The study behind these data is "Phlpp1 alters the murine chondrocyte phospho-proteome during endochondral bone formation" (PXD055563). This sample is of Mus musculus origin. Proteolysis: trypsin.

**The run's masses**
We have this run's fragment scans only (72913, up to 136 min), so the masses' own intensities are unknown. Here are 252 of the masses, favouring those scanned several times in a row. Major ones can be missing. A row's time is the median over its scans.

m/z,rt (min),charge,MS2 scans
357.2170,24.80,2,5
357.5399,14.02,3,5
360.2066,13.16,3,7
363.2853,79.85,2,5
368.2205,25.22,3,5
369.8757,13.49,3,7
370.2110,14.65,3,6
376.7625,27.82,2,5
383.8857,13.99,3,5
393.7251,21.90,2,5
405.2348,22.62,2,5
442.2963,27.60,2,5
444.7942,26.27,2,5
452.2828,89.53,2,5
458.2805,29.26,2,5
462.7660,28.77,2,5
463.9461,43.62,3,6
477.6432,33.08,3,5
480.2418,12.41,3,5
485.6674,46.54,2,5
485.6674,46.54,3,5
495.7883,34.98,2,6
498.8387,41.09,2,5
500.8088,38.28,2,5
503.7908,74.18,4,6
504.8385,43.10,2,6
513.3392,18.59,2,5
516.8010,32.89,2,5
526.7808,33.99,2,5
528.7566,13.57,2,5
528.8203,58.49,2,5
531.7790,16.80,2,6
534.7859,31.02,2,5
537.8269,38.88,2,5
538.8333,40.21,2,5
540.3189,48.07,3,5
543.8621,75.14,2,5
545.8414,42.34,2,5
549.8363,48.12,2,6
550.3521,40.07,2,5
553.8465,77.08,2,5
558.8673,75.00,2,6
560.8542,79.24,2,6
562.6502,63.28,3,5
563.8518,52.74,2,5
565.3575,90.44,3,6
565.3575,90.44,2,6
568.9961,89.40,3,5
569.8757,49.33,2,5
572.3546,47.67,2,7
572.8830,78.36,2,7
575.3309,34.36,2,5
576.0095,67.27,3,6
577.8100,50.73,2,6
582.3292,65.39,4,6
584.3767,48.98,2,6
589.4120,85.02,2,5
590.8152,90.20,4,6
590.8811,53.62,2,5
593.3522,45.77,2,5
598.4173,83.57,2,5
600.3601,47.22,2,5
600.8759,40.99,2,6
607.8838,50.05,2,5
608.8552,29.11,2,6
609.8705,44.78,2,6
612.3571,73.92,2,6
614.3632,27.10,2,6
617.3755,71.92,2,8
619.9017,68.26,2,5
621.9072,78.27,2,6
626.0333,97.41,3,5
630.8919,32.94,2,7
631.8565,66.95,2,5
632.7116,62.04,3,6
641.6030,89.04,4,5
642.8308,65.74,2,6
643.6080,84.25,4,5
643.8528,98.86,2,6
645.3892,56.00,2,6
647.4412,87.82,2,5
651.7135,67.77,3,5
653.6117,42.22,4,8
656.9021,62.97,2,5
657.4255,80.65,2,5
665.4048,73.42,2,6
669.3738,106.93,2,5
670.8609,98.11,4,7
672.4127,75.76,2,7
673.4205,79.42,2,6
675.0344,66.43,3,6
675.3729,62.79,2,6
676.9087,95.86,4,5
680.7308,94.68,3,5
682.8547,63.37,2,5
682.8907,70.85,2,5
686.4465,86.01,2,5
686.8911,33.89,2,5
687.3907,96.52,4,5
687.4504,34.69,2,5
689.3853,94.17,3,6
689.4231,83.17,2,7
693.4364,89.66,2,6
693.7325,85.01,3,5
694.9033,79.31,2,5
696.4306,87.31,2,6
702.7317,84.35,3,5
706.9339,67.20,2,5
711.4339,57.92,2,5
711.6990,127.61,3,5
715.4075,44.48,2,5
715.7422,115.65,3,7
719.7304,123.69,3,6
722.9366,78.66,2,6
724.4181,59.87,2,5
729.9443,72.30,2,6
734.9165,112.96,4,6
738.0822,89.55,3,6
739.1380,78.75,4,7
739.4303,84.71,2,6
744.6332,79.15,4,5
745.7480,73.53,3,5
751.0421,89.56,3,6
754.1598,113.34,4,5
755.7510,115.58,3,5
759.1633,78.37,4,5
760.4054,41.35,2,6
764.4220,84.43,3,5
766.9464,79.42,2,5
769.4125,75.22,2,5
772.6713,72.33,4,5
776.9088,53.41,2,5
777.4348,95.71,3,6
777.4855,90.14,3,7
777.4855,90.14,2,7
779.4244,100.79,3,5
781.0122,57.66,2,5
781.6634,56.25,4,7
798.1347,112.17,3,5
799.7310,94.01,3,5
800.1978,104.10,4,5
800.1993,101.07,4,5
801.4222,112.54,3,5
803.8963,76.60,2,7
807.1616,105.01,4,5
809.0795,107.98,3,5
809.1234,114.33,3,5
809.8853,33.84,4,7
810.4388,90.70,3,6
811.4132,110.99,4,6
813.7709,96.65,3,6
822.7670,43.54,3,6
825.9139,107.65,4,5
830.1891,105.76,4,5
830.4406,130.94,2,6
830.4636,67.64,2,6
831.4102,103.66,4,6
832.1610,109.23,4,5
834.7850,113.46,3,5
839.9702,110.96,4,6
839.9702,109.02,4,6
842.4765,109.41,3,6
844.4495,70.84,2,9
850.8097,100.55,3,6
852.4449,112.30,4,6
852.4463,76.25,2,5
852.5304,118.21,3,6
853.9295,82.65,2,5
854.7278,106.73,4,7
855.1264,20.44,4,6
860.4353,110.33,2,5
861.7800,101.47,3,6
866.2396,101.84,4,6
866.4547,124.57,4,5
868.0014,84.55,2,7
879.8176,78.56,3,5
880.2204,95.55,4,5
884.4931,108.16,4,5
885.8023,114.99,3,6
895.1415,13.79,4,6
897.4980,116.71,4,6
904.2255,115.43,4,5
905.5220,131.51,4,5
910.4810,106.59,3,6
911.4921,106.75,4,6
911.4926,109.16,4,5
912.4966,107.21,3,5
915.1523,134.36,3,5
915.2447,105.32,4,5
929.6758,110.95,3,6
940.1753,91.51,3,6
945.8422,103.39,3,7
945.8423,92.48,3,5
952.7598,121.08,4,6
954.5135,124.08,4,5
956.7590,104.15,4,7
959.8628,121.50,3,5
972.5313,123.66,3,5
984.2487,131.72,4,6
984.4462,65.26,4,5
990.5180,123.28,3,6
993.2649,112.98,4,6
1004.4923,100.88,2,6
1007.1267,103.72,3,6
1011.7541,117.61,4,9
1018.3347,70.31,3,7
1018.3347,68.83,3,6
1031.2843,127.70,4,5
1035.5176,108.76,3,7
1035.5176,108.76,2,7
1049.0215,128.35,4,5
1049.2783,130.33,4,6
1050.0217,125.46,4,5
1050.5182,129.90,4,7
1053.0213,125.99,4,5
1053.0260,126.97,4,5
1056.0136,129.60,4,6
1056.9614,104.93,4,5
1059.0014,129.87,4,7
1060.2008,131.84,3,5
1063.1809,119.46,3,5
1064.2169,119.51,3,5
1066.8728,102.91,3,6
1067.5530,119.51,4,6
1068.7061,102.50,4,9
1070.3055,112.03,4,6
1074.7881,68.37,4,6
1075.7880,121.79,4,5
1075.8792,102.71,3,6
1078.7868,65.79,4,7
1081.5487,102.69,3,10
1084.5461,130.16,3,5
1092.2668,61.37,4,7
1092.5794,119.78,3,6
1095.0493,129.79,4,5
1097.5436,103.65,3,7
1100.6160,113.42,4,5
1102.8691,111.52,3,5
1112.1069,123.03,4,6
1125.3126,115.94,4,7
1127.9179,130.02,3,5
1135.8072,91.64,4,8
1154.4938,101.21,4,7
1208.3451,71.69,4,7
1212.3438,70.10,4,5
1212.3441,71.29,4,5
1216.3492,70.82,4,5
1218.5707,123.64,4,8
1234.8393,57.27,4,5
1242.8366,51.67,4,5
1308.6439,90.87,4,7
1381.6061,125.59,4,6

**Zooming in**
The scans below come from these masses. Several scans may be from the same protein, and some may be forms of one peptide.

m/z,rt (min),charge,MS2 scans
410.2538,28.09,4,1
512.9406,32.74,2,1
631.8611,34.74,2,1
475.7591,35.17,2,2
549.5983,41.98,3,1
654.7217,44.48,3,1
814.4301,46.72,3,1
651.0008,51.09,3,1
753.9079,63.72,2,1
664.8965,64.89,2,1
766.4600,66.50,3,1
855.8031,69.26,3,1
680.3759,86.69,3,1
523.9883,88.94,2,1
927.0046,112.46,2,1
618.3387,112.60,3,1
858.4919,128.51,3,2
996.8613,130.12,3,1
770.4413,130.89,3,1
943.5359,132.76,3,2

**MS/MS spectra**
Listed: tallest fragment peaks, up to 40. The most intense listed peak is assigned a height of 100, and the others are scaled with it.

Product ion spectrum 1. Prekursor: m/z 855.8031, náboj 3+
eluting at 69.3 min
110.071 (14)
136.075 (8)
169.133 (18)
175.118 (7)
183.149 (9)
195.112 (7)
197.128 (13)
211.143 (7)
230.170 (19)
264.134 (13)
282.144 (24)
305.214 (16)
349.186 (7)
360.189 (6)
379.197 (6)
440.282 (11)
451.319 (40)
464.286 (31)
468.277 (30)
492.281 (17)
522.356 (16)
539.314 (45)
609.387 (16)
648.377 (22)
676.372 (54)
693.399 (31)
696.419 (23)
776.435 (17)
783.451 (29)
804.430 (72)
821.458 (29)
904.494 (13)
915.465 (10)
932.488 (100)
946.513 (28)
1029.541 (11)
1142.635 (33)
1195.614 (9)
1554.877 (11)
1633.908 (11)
Call: [TMTpro]-YAHQQPPSPLPVYSSSAK[TMTpro]
Conf.: almost certain, 99%
What each peak is: 932.488 b5+, 804.430 b4+, 676.372 b3+, 539.314 b2+, 451.319 y1+, 1142.635 y8+, 468.277 b1+, 783.451 y5+, 946.513 y6+, 282.144 PPS internal, 696.419 y4+, 648.377 a3+, 169.133 PV-CO internal, 492.281 PPSPL internal, 776.435 a4+, 609.387 y3+, 305.214 tag ion, 522.356 y2+, 110.071 Imm-H, 264.134 PPS-H2O internal, 904.494 a5+, 197.128 PV internal, 1633.908 y13+, 440.282 a1+, 1029.541 b6+, 915.465 b5-NH3+, 1195.614 b8-H2O+, 183.149 PL-CO internal, 136.075 Imm-Y, 211.143 PL internal, 195.112 PP internal, 379.197 PPSP internal, 360.189 PVY internal

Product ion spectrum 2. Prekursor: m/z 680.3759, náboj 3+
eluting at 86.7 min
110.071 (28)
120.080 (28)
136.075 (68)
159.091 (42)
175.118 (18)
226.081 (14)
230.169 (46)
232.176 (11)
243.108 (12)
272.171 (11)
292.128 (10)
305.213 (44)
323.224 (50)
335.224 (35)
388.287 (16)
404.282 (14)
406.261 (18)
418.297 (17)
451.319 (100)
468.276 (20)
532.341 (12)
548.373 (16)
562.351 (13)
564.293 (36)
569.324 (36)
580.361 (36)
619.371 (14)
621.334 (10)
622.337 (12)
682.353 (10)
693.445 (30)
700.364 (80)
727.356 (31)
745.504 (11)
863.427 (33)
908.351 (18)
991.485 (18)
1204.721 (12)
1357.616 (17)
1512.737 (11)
Call: [TMTpro]-YTMYQNQLLEK[TMTpro]
Conf.: almost certain, 99%
What each peak is: 451.319 y1+, 700.364 b3+, 136.075 Imm-Y, 305.213 tag ion, 569.324 b2+, 580.361 y2+, 863.427 b4+, 693.445 y3+, 468.276 b1+, 991.485 b5+, 562.351 y2-H2O+, 243.108 QN internal, 682.353 b3-H2O+, 292.128 YQ internal

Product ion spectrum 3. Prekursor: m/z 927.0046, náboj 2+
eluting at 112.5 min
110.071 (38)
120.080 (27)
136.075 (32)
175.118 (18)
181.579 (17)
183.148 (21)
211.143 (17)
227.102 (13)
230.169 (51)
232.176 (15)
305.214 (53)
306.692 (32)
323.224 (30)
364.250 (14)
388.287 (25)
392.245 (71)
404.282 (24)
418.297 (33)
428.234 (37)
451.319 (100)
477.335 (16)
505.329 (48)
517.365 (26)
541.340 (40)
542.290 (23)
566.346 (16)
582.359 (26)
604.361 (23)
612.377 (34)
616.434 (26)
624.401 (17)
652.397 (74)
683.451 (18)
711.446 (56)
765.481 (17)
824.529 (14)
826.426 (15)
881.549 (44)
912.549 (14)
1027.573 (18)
Call: [TMTpro]-SIFIFDEMDK[TMTpro]
Conf.: about even, 50%
Also possible: [TMTpro]-SLFLFDEMDK[TMTpro], about even, 50%
These differ only by I and L, which have the same mass.
What each peak is for the first candidate: 451.319 y1+, 652.397 b3+, 392.245 b1+, 305.214 tag ion, 505.329 b2+, 120.080 Imm-F, 1027.573 b6+, 624.401 a3+, 765.481 b4+, 566.346 y2+, 477.335 a2+, 826.426 y4+, 912.549 b5+, 364.250 a1+

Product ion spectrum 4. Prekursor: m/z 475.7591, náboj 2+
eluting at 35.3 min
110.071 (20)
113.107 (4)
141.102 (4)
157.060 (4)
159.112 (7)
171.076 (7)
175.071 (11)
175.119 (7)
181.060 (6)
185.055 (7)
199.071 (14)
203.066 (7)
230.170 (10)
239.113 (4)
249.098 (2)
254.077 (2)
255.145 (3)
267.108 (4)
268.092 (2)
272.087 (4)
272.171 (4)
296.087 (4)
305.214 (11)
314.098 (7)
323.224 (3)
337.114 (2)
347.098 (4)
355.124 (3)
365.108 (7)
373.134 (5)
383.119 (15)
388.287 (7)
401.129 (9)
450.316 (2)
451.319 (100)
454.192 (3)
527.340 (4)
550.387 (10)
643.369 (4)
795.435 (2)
Call: unassigned

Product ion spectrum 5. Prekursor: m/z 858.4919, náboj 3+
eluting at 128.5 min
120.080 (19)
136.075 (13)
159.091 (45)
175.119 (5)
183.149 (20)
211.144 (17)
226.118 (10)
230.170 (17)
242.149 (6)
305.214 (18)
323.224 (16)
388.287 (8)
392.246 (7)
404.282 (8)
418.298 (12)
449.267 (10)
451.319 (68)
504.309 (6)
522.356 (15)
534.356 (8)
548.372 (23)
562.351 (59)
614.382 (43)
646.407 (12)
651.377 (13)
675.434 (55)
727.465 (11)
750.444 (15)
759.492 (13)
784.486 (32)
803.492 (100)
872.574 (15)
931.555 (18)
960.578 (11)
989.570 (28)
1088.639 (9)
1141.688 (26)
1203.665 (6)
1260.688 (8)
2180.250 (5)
Call: [TMTpro]-SGLIQWVDGATPLFGLYK[TMTpro]
Conf.: almost certain, 99%
What each peak is: 803.492 b5+, 451.319 y1+, 562.351 b3+, 675.434 b4+, 159.091 Imm-W, 614.382 y2+, 784.486 y4+, 989.570 b6+, 1141.688 y7+, 183.149 PL-CO internal, 120.080 Imm-F, 931.555 y5+, 305.214 tag ion, 211.144 PL internal, 136.075 Imm-Y, 727.465 y3+, 449.267 b2+, 1088.639 b7+, 534.356 a3+, 1260.688 b9+, 392.246 b1+, 1203.665 b8+, 242.149 IQ internal

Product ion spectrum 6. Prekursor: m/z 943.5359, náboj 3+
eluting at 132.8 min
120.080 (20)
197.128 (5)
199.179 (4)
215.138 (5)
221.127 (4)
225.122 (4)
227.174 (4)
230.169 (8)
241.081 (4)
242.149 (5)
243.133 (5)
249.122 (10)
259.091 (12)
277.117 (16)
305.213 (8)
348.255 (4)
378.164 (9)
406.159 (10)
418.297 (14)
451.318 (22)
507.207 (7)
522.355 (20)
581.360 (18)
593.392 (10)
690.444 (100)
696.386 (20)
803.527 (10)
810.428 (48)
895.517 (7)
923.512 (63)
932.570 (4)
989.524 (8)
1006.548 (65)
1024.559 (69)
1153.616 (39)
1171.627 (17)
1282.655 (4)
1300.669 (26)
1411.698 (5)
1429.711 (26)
Call: [TMTpro]-LYN[Deamidated]NITFEELGALLEIPAAK[TMTpro]
Conf.: almost certain, 98%
What each peak is: 690.444 y4+, 1024.559 b6+, 1006.548 b6-H2O+, 923.512 b5+, 810.428 b4+, 1153.616 b7-H2O+, 1429.711 b9+, 1300.669 b8+, 451.318 y1+, 120.080 Imm-F, 522.355 y2+, 696.386 b3+, 581.360 b2+, 1171.627 b7+, 277.117 FE internal, 418.297 b1+, 259.091 EE internal, 406.159 FEE internal, 593.392 y3+, 803.527 y5+, 249.122 TF internal, 378.164 TFE internal, 305.213 tag ion, 895.517 a5+, 507.207 TFEE internal, 1411.698 b9-H2O+, 242.149 LGA internal, 243.133 EL internal, 197.128 IT-H2O internal, 215.138 IT internal, 221.127 TF-CO internal, 199.179 LL-CO internal, 1282.655 b8-H2O+, 227.174 LL internal, 241.081 EE-H2O internal, 225.122 EL-H2O internal, 932.570 y6+

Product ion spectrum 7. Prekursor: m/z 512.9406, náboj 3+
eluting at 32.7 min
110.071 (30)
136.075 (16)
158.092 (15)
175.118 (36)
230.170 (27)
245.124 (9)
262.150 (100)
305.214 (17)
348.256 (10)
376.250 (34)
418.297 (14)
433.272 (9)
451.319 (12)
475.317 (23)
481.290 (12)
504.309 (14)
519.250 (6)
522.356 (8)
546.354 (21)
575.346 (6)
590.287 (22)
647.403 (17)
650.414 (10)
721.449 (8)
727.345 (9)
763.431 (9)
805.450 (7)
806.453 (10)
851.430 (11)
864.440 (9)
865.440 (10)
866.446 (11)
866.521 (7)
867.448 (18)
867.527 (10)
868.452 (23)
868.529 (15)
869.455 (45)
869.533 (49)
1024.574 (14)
Call: [TMTpro]-AVATYHANTER
Conf.: almost certain, 99%
What each peak is: 175.118 y1+, 376.250 b1+, 110.071 Imm-H, 475.317 b2+, 590.287 y5+, 546.354 b3+, 305.214 tag ion, 647.403 b4+, 136.075 Imm-Y, 158.092 y1-NH3+, 348.256 a1+, 727.345 y6+, 519.250 y4+

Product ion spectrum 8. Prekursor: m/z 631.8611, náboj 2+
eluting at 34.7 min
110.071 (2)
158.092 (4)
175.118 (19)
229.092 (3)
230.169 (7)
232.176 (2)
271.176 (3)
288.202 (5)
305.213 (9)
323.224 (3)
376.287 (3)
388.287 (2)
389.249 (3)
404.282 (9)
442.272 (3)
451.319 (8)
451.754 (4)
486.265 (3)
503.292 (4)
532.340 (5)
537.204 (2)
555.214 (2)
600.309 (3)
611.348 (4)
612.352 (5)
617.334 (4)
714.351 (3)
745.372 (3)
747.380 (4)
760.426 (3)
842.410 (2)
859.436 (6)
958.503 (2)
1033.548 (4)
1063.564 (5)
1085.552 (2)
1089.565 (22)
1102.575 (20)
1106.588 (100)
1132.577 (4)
Call: [TMTpro]-VQNNNTLR
Conf.: almost certain, 99%
What each peak is: 175.118 y1+, 404.282 b1+, 305.213 tag ion, 859.436 y7+, 532.340 b2+, 288.202 y2+, 158.092 y1-NH3+, 617.334 y5+, 503.292 y4+, 376.287 a1+, 760.426 b4+, 600.309 y5-NH3+, 389.249 y3+, 486.265 y4-NH3+, 714.351 y6-NH3+, 271.176 y2-NH3+, 842.410 y7-NH3+

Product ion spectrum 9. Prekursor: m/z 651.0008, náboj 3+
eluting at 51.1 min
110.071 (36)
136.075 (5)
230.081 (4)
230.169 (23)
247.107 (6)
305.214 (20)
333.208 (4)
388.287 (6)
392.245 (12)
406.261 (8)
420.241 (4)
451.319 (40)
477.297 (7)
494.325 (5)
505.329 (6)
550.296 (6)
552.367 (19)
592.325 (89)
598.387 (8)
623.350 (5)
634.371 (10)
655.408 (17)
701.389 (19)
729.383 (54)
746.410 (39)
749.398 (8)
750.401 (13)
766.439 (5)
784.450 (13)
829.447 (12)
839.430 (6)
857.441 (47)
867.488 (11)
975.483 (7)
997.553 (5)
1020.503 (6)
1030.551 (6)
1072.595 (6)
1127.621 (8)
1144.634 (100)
Call: [TMTpro]-TADHQYM[Oxidation]EGFK[TMTpro]
Conf.: almost certain, 99%
What each peak is: 592.325 b3+, 729.383 b4+, 857.441 b5+, 451.319 y1+, 110.071 Imm-H, 305.214 tag ion, 701.389 a4+, 655.408 y3+, 784.450 y4+, 829.447 a5+, 867.488 y5-CH4SO+, 406.261 b1+, 598.387 y2+, 477.297 b2+, 1030.551 y6-CH4SO+, 839.430 b5-H2O+, 1020.503 b6+, 136.075 Imm-Y, 766.439 y4-H2O+

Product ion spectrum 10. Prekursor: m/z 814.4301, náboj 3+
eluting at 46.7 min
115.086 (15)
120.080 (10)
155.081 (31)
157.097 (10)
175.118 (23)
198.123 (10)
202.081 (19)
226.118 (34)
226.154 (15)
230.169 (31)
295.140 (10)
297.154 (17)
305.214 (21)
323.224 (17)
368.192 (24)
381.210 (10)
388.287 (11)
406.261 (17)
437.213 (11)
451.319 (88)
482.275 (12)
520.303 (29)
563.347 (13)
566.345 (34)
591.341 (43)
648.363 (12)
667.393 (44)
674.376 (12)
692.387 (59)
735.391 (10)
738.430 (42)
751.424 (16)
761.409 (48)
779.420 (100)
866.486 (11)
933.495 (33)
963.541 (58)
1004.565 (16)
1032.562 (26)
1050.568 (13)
Call: [TMTpro]-TNATSPGVNSSASPQATDK[TMTpro]
Conf.: almost certain, 99%
What each peak is: 779.420 b5+, 451.319 y1+, 692.387 b4+, 963.541 y6+, 761.409 b5-H2O+, 667.393 y3+, 591.341 b3+, 738.430 y4+, 566.345 y2+, 226.118 PQ internal, 933.495 b7+, 155.081 PG internal, 520.303 b2+, 1032.562 b8+, 368.192 PGVN internal, 305.214 tag ion, 202.081 NS internal, 406.261 b1+, 297.154 PQA internal, 751.424 a5+, 1004.565 a8+, 1050.568 y7+, 563.347 a3+, 674.376 b4-H2O+, 482.275 y6++, 866.486 y5+, 157.097 GV internal, 198.123 PQ-CO internal

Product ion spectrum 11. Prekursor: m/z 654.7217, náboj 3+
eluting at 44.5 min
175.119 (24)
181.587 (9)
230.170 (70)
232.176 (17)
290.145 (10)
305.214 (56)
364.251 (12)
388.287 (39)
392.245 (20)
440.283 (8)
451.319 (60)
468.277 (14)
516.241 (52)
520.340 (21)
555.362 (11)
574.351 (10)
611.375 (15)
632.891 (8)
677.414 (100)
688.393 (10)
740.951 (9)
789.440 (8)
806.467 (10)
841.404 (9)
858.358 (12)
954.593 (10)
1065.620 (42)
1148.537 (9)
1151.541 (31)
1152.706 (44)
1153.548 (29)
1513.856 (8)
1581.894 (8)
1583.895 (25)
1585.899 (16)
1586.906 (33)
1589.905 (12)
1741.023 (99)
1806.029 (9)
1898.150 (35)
Call: [TMTpro]-SM[Oxidation]VNTK[TMTpro]PEK[TMTpro]
Conf.: almost certain, 99%
What each peak is: 677.414 y3+, 451.319 y1+, 305.214 tag ion, 392.245 b1+, 364.251 a1+, 555.362 y4++, 574.351 b3-CH4SO+, 688.393 b4-CH4SO+, 789.440 b5-CH4SO+

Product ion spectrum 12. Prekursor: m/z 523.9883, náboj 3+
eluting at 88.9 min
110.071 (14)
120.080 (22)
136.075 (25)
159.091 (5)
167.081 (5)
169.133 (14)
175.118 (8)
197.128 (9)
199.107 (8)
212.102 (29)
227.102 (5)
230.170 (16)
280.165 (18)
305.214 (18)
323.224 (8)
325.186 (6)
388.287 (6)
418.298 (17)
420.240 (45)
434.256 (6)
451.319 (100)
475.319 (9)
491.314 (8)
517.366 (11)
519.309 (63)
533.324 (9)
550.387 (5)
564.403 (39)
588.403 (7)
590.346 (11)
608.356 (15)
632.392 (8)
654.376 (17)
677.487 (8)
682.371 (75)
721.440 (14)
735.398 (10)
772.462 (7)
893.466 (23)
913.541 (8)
Call: [TMTpro]-DVYPNLLK[TMTpro]
Conf.: almost certain, 99%
What each peak is: 451.319 y1+, 682.371 b3+, 519.309 b2+, 420.240 b1+, 564.403 y2+, 212.102 PN internal, 136.075 Imm-Y, 893.466 b5+, 305.214 tag ion, 654.376 a3+, 491.314 a2+, 677.487 y3+, 325.186 PNL internal

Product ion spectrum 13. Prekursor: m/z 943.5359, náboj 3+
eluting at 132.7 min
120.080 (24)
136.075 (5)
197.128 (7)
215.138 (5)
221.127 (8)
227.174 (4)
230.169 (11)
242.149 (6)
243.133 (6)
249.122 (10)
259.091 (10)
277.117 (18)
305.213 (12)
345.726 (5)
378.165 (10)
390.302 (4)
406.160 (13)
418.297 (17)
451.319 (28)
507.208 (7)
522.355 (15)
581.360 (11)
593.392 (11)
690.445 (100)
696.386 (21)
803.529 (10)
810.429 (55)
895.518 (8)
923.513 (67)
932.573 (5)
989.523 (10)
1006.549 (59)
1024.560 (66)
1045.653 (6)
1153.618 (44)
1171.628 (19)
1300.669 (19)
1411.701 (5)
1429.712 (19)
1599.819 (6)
The same precursor as scan 6 and at about the same time. Shared peaks include that scan's b8+, b9+, y1+, y2+, y3+, y4+, y5+ and y6+.
Call: [TMTpro]-LYN[Deamidated]NITFEELGALLEIPAAK[TMTpro]
Conf.: almost certain, 98%
What each peak is: 690.445 y4+, 923.513 b5+, 1024.560 b6+, 1006.549 b6-H2O+, 810.429 b4+, 1153.618 b7-H2O+, 451.319 y1+, 120.080 Imm-F, 696.386 b3+, 1300.669 b8+, 1171.628 b7+, 1429.712 b9+, 277.117 FE internal, 418.297 b1+, 522.355 y2+, 406.160 FEE internal, 305.213 tag ion, 593.392 y3+, 581.360 b2+, 803.529 y5+, 249.122 TF internal, 259.091 EE internal, 378.165 TFE internal, 895.518 a5+, 221.127 TF-CO internal, 197.128 IT-H2O internal, 507.208 TFEE internal, 1599.819 b11+, 1045.653 y7+, 242.149 LGA internal, 243.133 EL internal, 136.075 Imm-Y, 1411.701 b9-H2O+, 215.138 IT internal, 345.726 y4++, 932.573 y6+, 390.302 a1+, 227.174 LL internal

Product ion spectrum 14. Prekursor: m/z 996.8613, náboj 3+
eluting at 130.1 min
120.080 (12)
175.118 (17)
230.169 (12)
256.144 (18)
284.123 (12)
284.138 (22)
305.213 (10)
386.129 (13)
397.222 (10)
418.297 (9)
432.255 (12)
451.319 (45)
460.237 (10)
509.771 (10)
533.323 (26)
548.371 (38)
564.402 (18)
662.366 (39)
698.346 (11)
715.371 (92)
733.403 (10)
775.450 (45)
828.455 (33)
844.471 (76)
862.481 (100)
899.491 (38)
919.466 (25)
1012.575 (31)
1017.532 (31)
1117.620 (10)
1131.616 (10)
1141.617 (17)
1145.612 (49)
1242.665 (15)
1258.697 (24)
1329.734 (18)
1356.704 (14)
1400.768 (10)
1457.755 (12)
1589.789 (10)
Call: [TMTpro]-LDEISPWLAAMTNTEIALPGEVSAR
Conf.: almost certain, 99%
What each peak is: 862.481 b5+, 715.371 y7+, 844.471 b5-H2O+, 1145.612 b7+, 775.450 b4+, 662.366 b3+, 899.491 y9+, 828.455 y8+, 1012.575 y10+, 533.323 b2+, 1258.697 b8+, 284.138 PW internal, 256.144 PW-CO internal, 1329.734 b9+, 1141.617 y11+, 175.118 y1+, 1242.665 y12+, 1356.704 y13+, 284.123 PGE internal, 1457.755 y14+, 432.255 y4+, 698.346 y7-NH3+, 1117.620 a7+, 397.222 PWL internal, 305.213 tag ion, 1400.768 b10+, 418.297 b1+

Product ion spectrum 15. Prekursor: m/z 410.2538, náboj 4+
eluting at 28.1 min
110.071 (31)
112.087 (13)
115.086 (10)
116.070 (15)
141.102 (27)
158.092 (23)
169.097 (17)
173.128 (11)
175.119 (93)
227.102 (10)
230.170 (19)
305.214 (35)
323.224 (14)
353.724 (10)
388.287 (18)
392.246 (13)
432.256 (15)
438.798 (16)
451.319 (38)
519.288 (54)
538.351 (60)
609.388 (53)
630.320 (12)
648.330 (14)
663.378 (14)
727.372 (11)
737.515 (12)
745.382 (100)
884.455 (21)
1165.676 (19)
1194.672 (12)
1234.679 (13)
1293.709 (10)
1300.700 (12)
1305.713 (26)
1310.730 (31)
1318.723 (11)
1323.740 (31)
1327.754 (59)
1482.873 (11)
Call: [TMTpro]-K[TMTpro]RPESGSIR
Conf.: almost certain, 99%
What each peak is: 745.382 y7+, 175.119 y1+, 519.288 y5+, 305.214 tag ion, 158.092 y1-NH3+, 884.455 y8-NH3+, 438.798 b2-NH3++, 432.256 y4+, 648.330 y6+, 112.087 Imm-R-NH3, 737.515 b1+, 630.320 y6-H2O+, 727.372 y7-H2O+

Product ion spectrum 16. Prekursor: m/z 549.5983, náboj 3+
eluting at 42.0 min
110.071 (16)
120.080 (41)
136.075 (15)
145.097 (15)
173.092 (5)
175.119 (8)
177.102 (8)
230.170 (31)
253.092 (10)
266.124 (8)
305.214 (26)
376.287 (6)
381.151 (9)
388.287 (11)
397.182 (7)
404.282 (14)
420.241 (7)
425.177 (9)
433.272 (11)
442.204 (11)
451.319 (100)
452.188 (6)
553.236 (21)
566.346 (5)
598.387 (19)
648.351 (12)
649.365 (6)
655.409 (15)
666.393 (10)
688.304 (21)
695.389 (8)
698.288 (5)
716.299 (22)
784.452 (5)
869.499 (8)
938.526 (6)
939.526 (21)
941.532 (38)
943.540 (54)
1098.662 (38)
Compared with scan 9, the neutral mass is about 304.21 Da lighter. Shared peaks include scan 9's y1+, y2+, y3+ and y4+. Moved by the same mass: scan 9's b2+ to 173.092, b4+ to 425.177, b5+ to 553.236, b6+ to 716.299.
Call: TADHQYM[Oxidation]EGFK[TMTpro]
Conf.: almost certain, 99%
What each peak is: 451.319 y1+, 120.080 Imm-F, 305.214 tag ion, 716.299 b6+, 553.236 b5+, 688.304 a6+, 598.387 y2+, 110.071 Imm-H, 655.409 y3+, 136.075 Imm-Y, 145.097 a2+, 253.092 DH internal, 381.151 DHQ internal, 425.177 b4+, 266.124 HQ internal, 397.182 a4+, 452.188 ADHQ internal, 698.288 b6-H2O+, 784.452 y4+, 173.092 b2+

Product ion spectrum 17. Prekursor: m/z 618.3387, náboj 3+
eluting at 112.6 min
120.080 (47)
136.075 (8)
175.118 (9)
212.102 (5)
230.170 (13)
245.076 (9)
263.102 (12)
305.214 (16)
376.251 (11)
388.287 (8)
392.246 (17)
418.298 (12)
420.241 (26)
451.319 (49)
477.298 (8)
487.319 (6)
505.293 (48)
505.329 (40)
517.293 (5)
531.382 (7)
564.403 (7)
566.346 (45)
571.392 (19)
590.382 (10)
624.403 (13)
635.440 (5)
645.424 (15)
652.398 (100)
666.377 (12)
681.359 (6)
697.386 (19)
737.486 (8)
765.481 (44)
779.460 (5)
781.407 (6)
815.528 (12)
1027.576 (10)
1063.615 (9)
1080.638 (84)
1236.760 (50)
Call: [TMTpro]-SIFIFDEMDK[TMTpro]
Conf.: about even, 50%
Also possible: [TMTpro]-SLFLFDEMDK[TMTpro], about even, 50%
These differ only by I and L, which have the same mass.
What each peak is for the first candidate: 652.398 b3+, 451.319 y1+, 120.080 Imm-F, 566.346 y2+, 765.481 b4+, 505.329 b2+, 697.386 y3+, 392.246 b1+, 305.214 tag ion, 624.403 a3+, 263.102 FD internal, 1027.576 b6+, 245.076 DE internal, 737.486 a4+, 487.319 b2-H2O+

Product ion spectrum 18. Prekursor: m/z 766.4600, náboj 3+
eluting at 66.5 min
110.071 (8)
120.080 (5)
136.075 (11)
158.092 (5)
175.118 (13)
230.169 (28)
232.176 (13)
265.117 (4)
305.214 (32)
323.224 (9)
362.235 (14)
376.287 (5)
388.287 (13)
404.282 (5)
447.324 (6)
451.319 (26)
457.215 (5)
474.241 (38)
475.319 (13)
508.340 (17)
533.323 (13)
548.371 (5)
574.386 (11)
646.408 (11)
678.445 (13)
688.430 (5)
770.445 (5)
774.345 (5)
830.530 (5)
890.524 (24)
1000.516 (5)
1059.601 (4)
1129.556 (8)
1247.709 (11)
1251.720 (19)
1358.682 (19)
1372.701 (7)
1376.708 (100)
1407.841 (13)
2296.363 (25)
Call: [TMTpro]-GIVNATK[TMTpro]DPDAVGK[TMTpro]
Conf.: almost certain, 99%
What each peak is: 305.214 tag ion, 451.319 y1+, 890.524 y6+, 508.340 y2+, 362.235 b1+, 1407.841 b8+, 475.319 b2+, 678.445 y4+, 574.386 b3+, 447.324 a2+, 688.430 b4+

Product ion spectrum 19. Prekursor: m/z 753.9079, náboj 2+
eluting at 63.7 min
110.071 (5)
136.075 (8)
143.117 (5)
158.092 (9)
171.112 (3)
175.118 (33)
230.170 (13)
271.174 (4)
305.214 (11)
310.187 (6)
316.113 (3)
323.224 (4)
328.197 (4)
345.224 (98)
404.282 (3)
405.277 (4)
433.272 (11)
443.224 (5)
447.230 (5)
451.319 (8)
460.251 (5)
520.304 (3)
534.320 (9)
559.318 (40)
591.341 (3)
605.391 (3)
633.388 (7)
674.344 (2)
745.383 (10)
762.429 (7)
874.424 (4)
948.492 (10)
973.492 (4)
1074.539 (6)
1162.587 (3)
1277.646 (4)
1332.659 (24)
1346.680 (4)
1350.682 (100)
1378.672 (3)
Call: unassigned

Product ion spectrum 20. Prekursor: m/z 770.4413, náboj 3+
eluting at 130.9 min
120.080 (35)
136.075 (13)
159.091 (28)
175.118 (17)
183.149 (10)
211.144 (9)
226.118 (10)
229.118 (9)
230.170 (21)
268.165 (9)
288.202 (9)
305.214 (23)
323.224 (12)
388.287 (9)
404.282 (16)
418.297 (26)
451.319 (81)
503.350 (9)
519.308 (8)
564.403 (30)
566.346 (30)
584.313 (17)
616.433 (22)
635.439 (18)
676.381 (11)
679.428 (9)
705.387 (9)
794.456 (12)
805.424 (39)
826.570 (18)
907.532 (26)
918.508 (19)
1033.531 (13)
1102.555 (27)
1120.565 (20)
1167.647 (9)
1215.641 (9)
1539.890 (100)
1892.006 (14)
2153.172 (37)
Call: [TMTpro]-LEEEIDSLAQELALK[TMTpro]
Conf.: almost certain, 99%
What each peak is: 451.319 y1+, 805.424 b4+, 564.403 y2+, 1102.555 b7-H2O+, 418.297 b1+, 305.214 tag ion, 1120.565 b7+, 918.508 b5+, 635.439 y3+, 1892.006 y14+, 1033.531 b6+, 676.381 b3+, 1215.641 b8-H2O+

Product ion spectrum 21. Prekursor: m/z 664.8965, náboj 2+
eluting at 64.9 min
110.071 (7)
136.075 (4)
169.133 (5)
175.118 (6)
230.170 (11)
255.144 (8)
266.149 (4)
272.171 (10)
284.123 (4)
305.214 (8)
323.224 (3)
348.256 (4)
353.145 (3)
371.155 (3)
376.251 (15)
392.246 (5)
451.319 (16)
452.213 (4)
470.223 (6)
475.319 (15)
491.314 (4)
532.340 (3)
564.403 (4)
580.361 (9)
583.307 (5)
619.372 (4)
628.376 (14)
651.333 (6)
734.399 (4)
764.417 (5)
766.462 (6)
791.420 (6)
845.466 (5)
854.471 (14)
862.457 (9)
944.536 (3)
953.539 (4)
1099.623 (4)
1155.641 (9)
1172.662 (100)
Call: [TMTpro]-AVPEGSVIPR
Conf.: almost certain, 99%
What each peak is: 376.251 b1+, 475.319 b2+, 854.471 y8+, 628.376 y6+, 272.171 y2+, 255.144 y2-NH3+, 305.214 tag ion, 175.118 y1+, 470.223 PEGSV internal, 583.307 PEGSVI internal, 845.466 b6+, 284.123 PEG internal, 953.539 y9+, 348.256 a1+, 371.155 PEGS internal, 944.536 b7+

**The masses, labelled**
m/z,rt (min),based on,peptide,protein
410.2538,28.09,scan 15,[TMTpro]-K[TMTpro]RPESGSIR,Srgap2
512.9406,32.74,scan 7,[TMTpro]-AVATYHANTER,Smarca4
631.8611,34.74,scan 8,[TMTpro]-VQNNNTLR,Smg1
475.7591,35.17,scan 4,unknown,-
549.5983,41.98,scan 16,TADHQYM[Oxidation]EGFK[TMTpro],Cdc37
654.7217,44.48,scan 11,[TMTpro]-SM[Oxidation]VNTK[TMTpro]PEK[TMTpro],Cdc37
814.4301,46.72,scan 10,[TMTpro]-TNATSPGVNSSASPQATDK[TMTpro],Srgap2
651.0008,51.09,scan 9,[TMTpro]-TADHQYM[Oxidation]EGFK[TMTpro],Cdc37
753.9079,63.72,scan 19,unknown,-
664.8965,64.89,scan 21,[TMTpro]-AVPEGSVIPR,Nampt
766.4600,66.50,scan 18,[TMTpro]-GIVNATK[TMTpro]DPDAVGK[TMTpro],Ndufa9
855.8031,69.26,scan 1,[TMTpro]-YAHQQPPSPLPVYSSSAK[TMTpro],Pxn
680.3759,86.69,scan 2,[TMTpro]-YTMYQNQLLEK[TMTpro],Smg1
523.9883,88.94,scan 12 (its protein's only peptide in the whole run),[TMTpro]-DVYPNLLK[TMTpro],Nsmce3 (rests on one peptide)
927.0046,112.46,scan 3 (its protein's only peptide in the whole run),[TMTpro]-SIFIFDEMDK[TMTpro] (I or L uncertain),Tor1a (or a close relative) (rests on one peptide)
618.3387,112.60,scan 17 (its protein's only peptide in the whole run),[TMTpro]-SIFIFDEMDK[TMTpro] (I or L uncertain),Tor1a (or a close relative) (rests on one peptide)
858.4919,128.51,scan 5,[TMTpro]-SGLIQWVDGATPLFGLYK[TMTpro],Smg1
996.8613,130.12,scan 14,[TMTpro]-LDEISPWLAAMTNTEIALPGEVSAR,Smg1
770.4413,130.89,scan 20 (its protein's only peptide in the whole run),[TMTpro]-LEEEIDSLAQELALK[TMTpro],Npdc1 (rests on one peptide)
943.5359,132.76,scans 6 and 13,[TMTpro]-LYN[Deamidated]NITFEELGALLEIPAAK[TMTpro],Cops4

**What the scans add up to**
- Scans 2, 5, 8 and 14: 4 peptides of Serine/threonine-protein kinase SMG1 (Smg1, Q8BKX6). These scans cover residues 1397-1407, 1989-1996, 2090-2114 and 2200-2217 of its 3658 residues.
- Scans 9, 11 and 16: 2 peptides of Hsp90 co-chaperone Cdc37 (Cdc37, Q61081). These scans cover residues 128-136 and 244-254 of its 379 residues.
- Scans 10 and 15: 2 peptides of SLIT-ROBO Rho GTPase-activating protein 2 (Srgap2, Q91Z67). These scans cover residues 839-847 and 1049-1067 of its 1071 residues.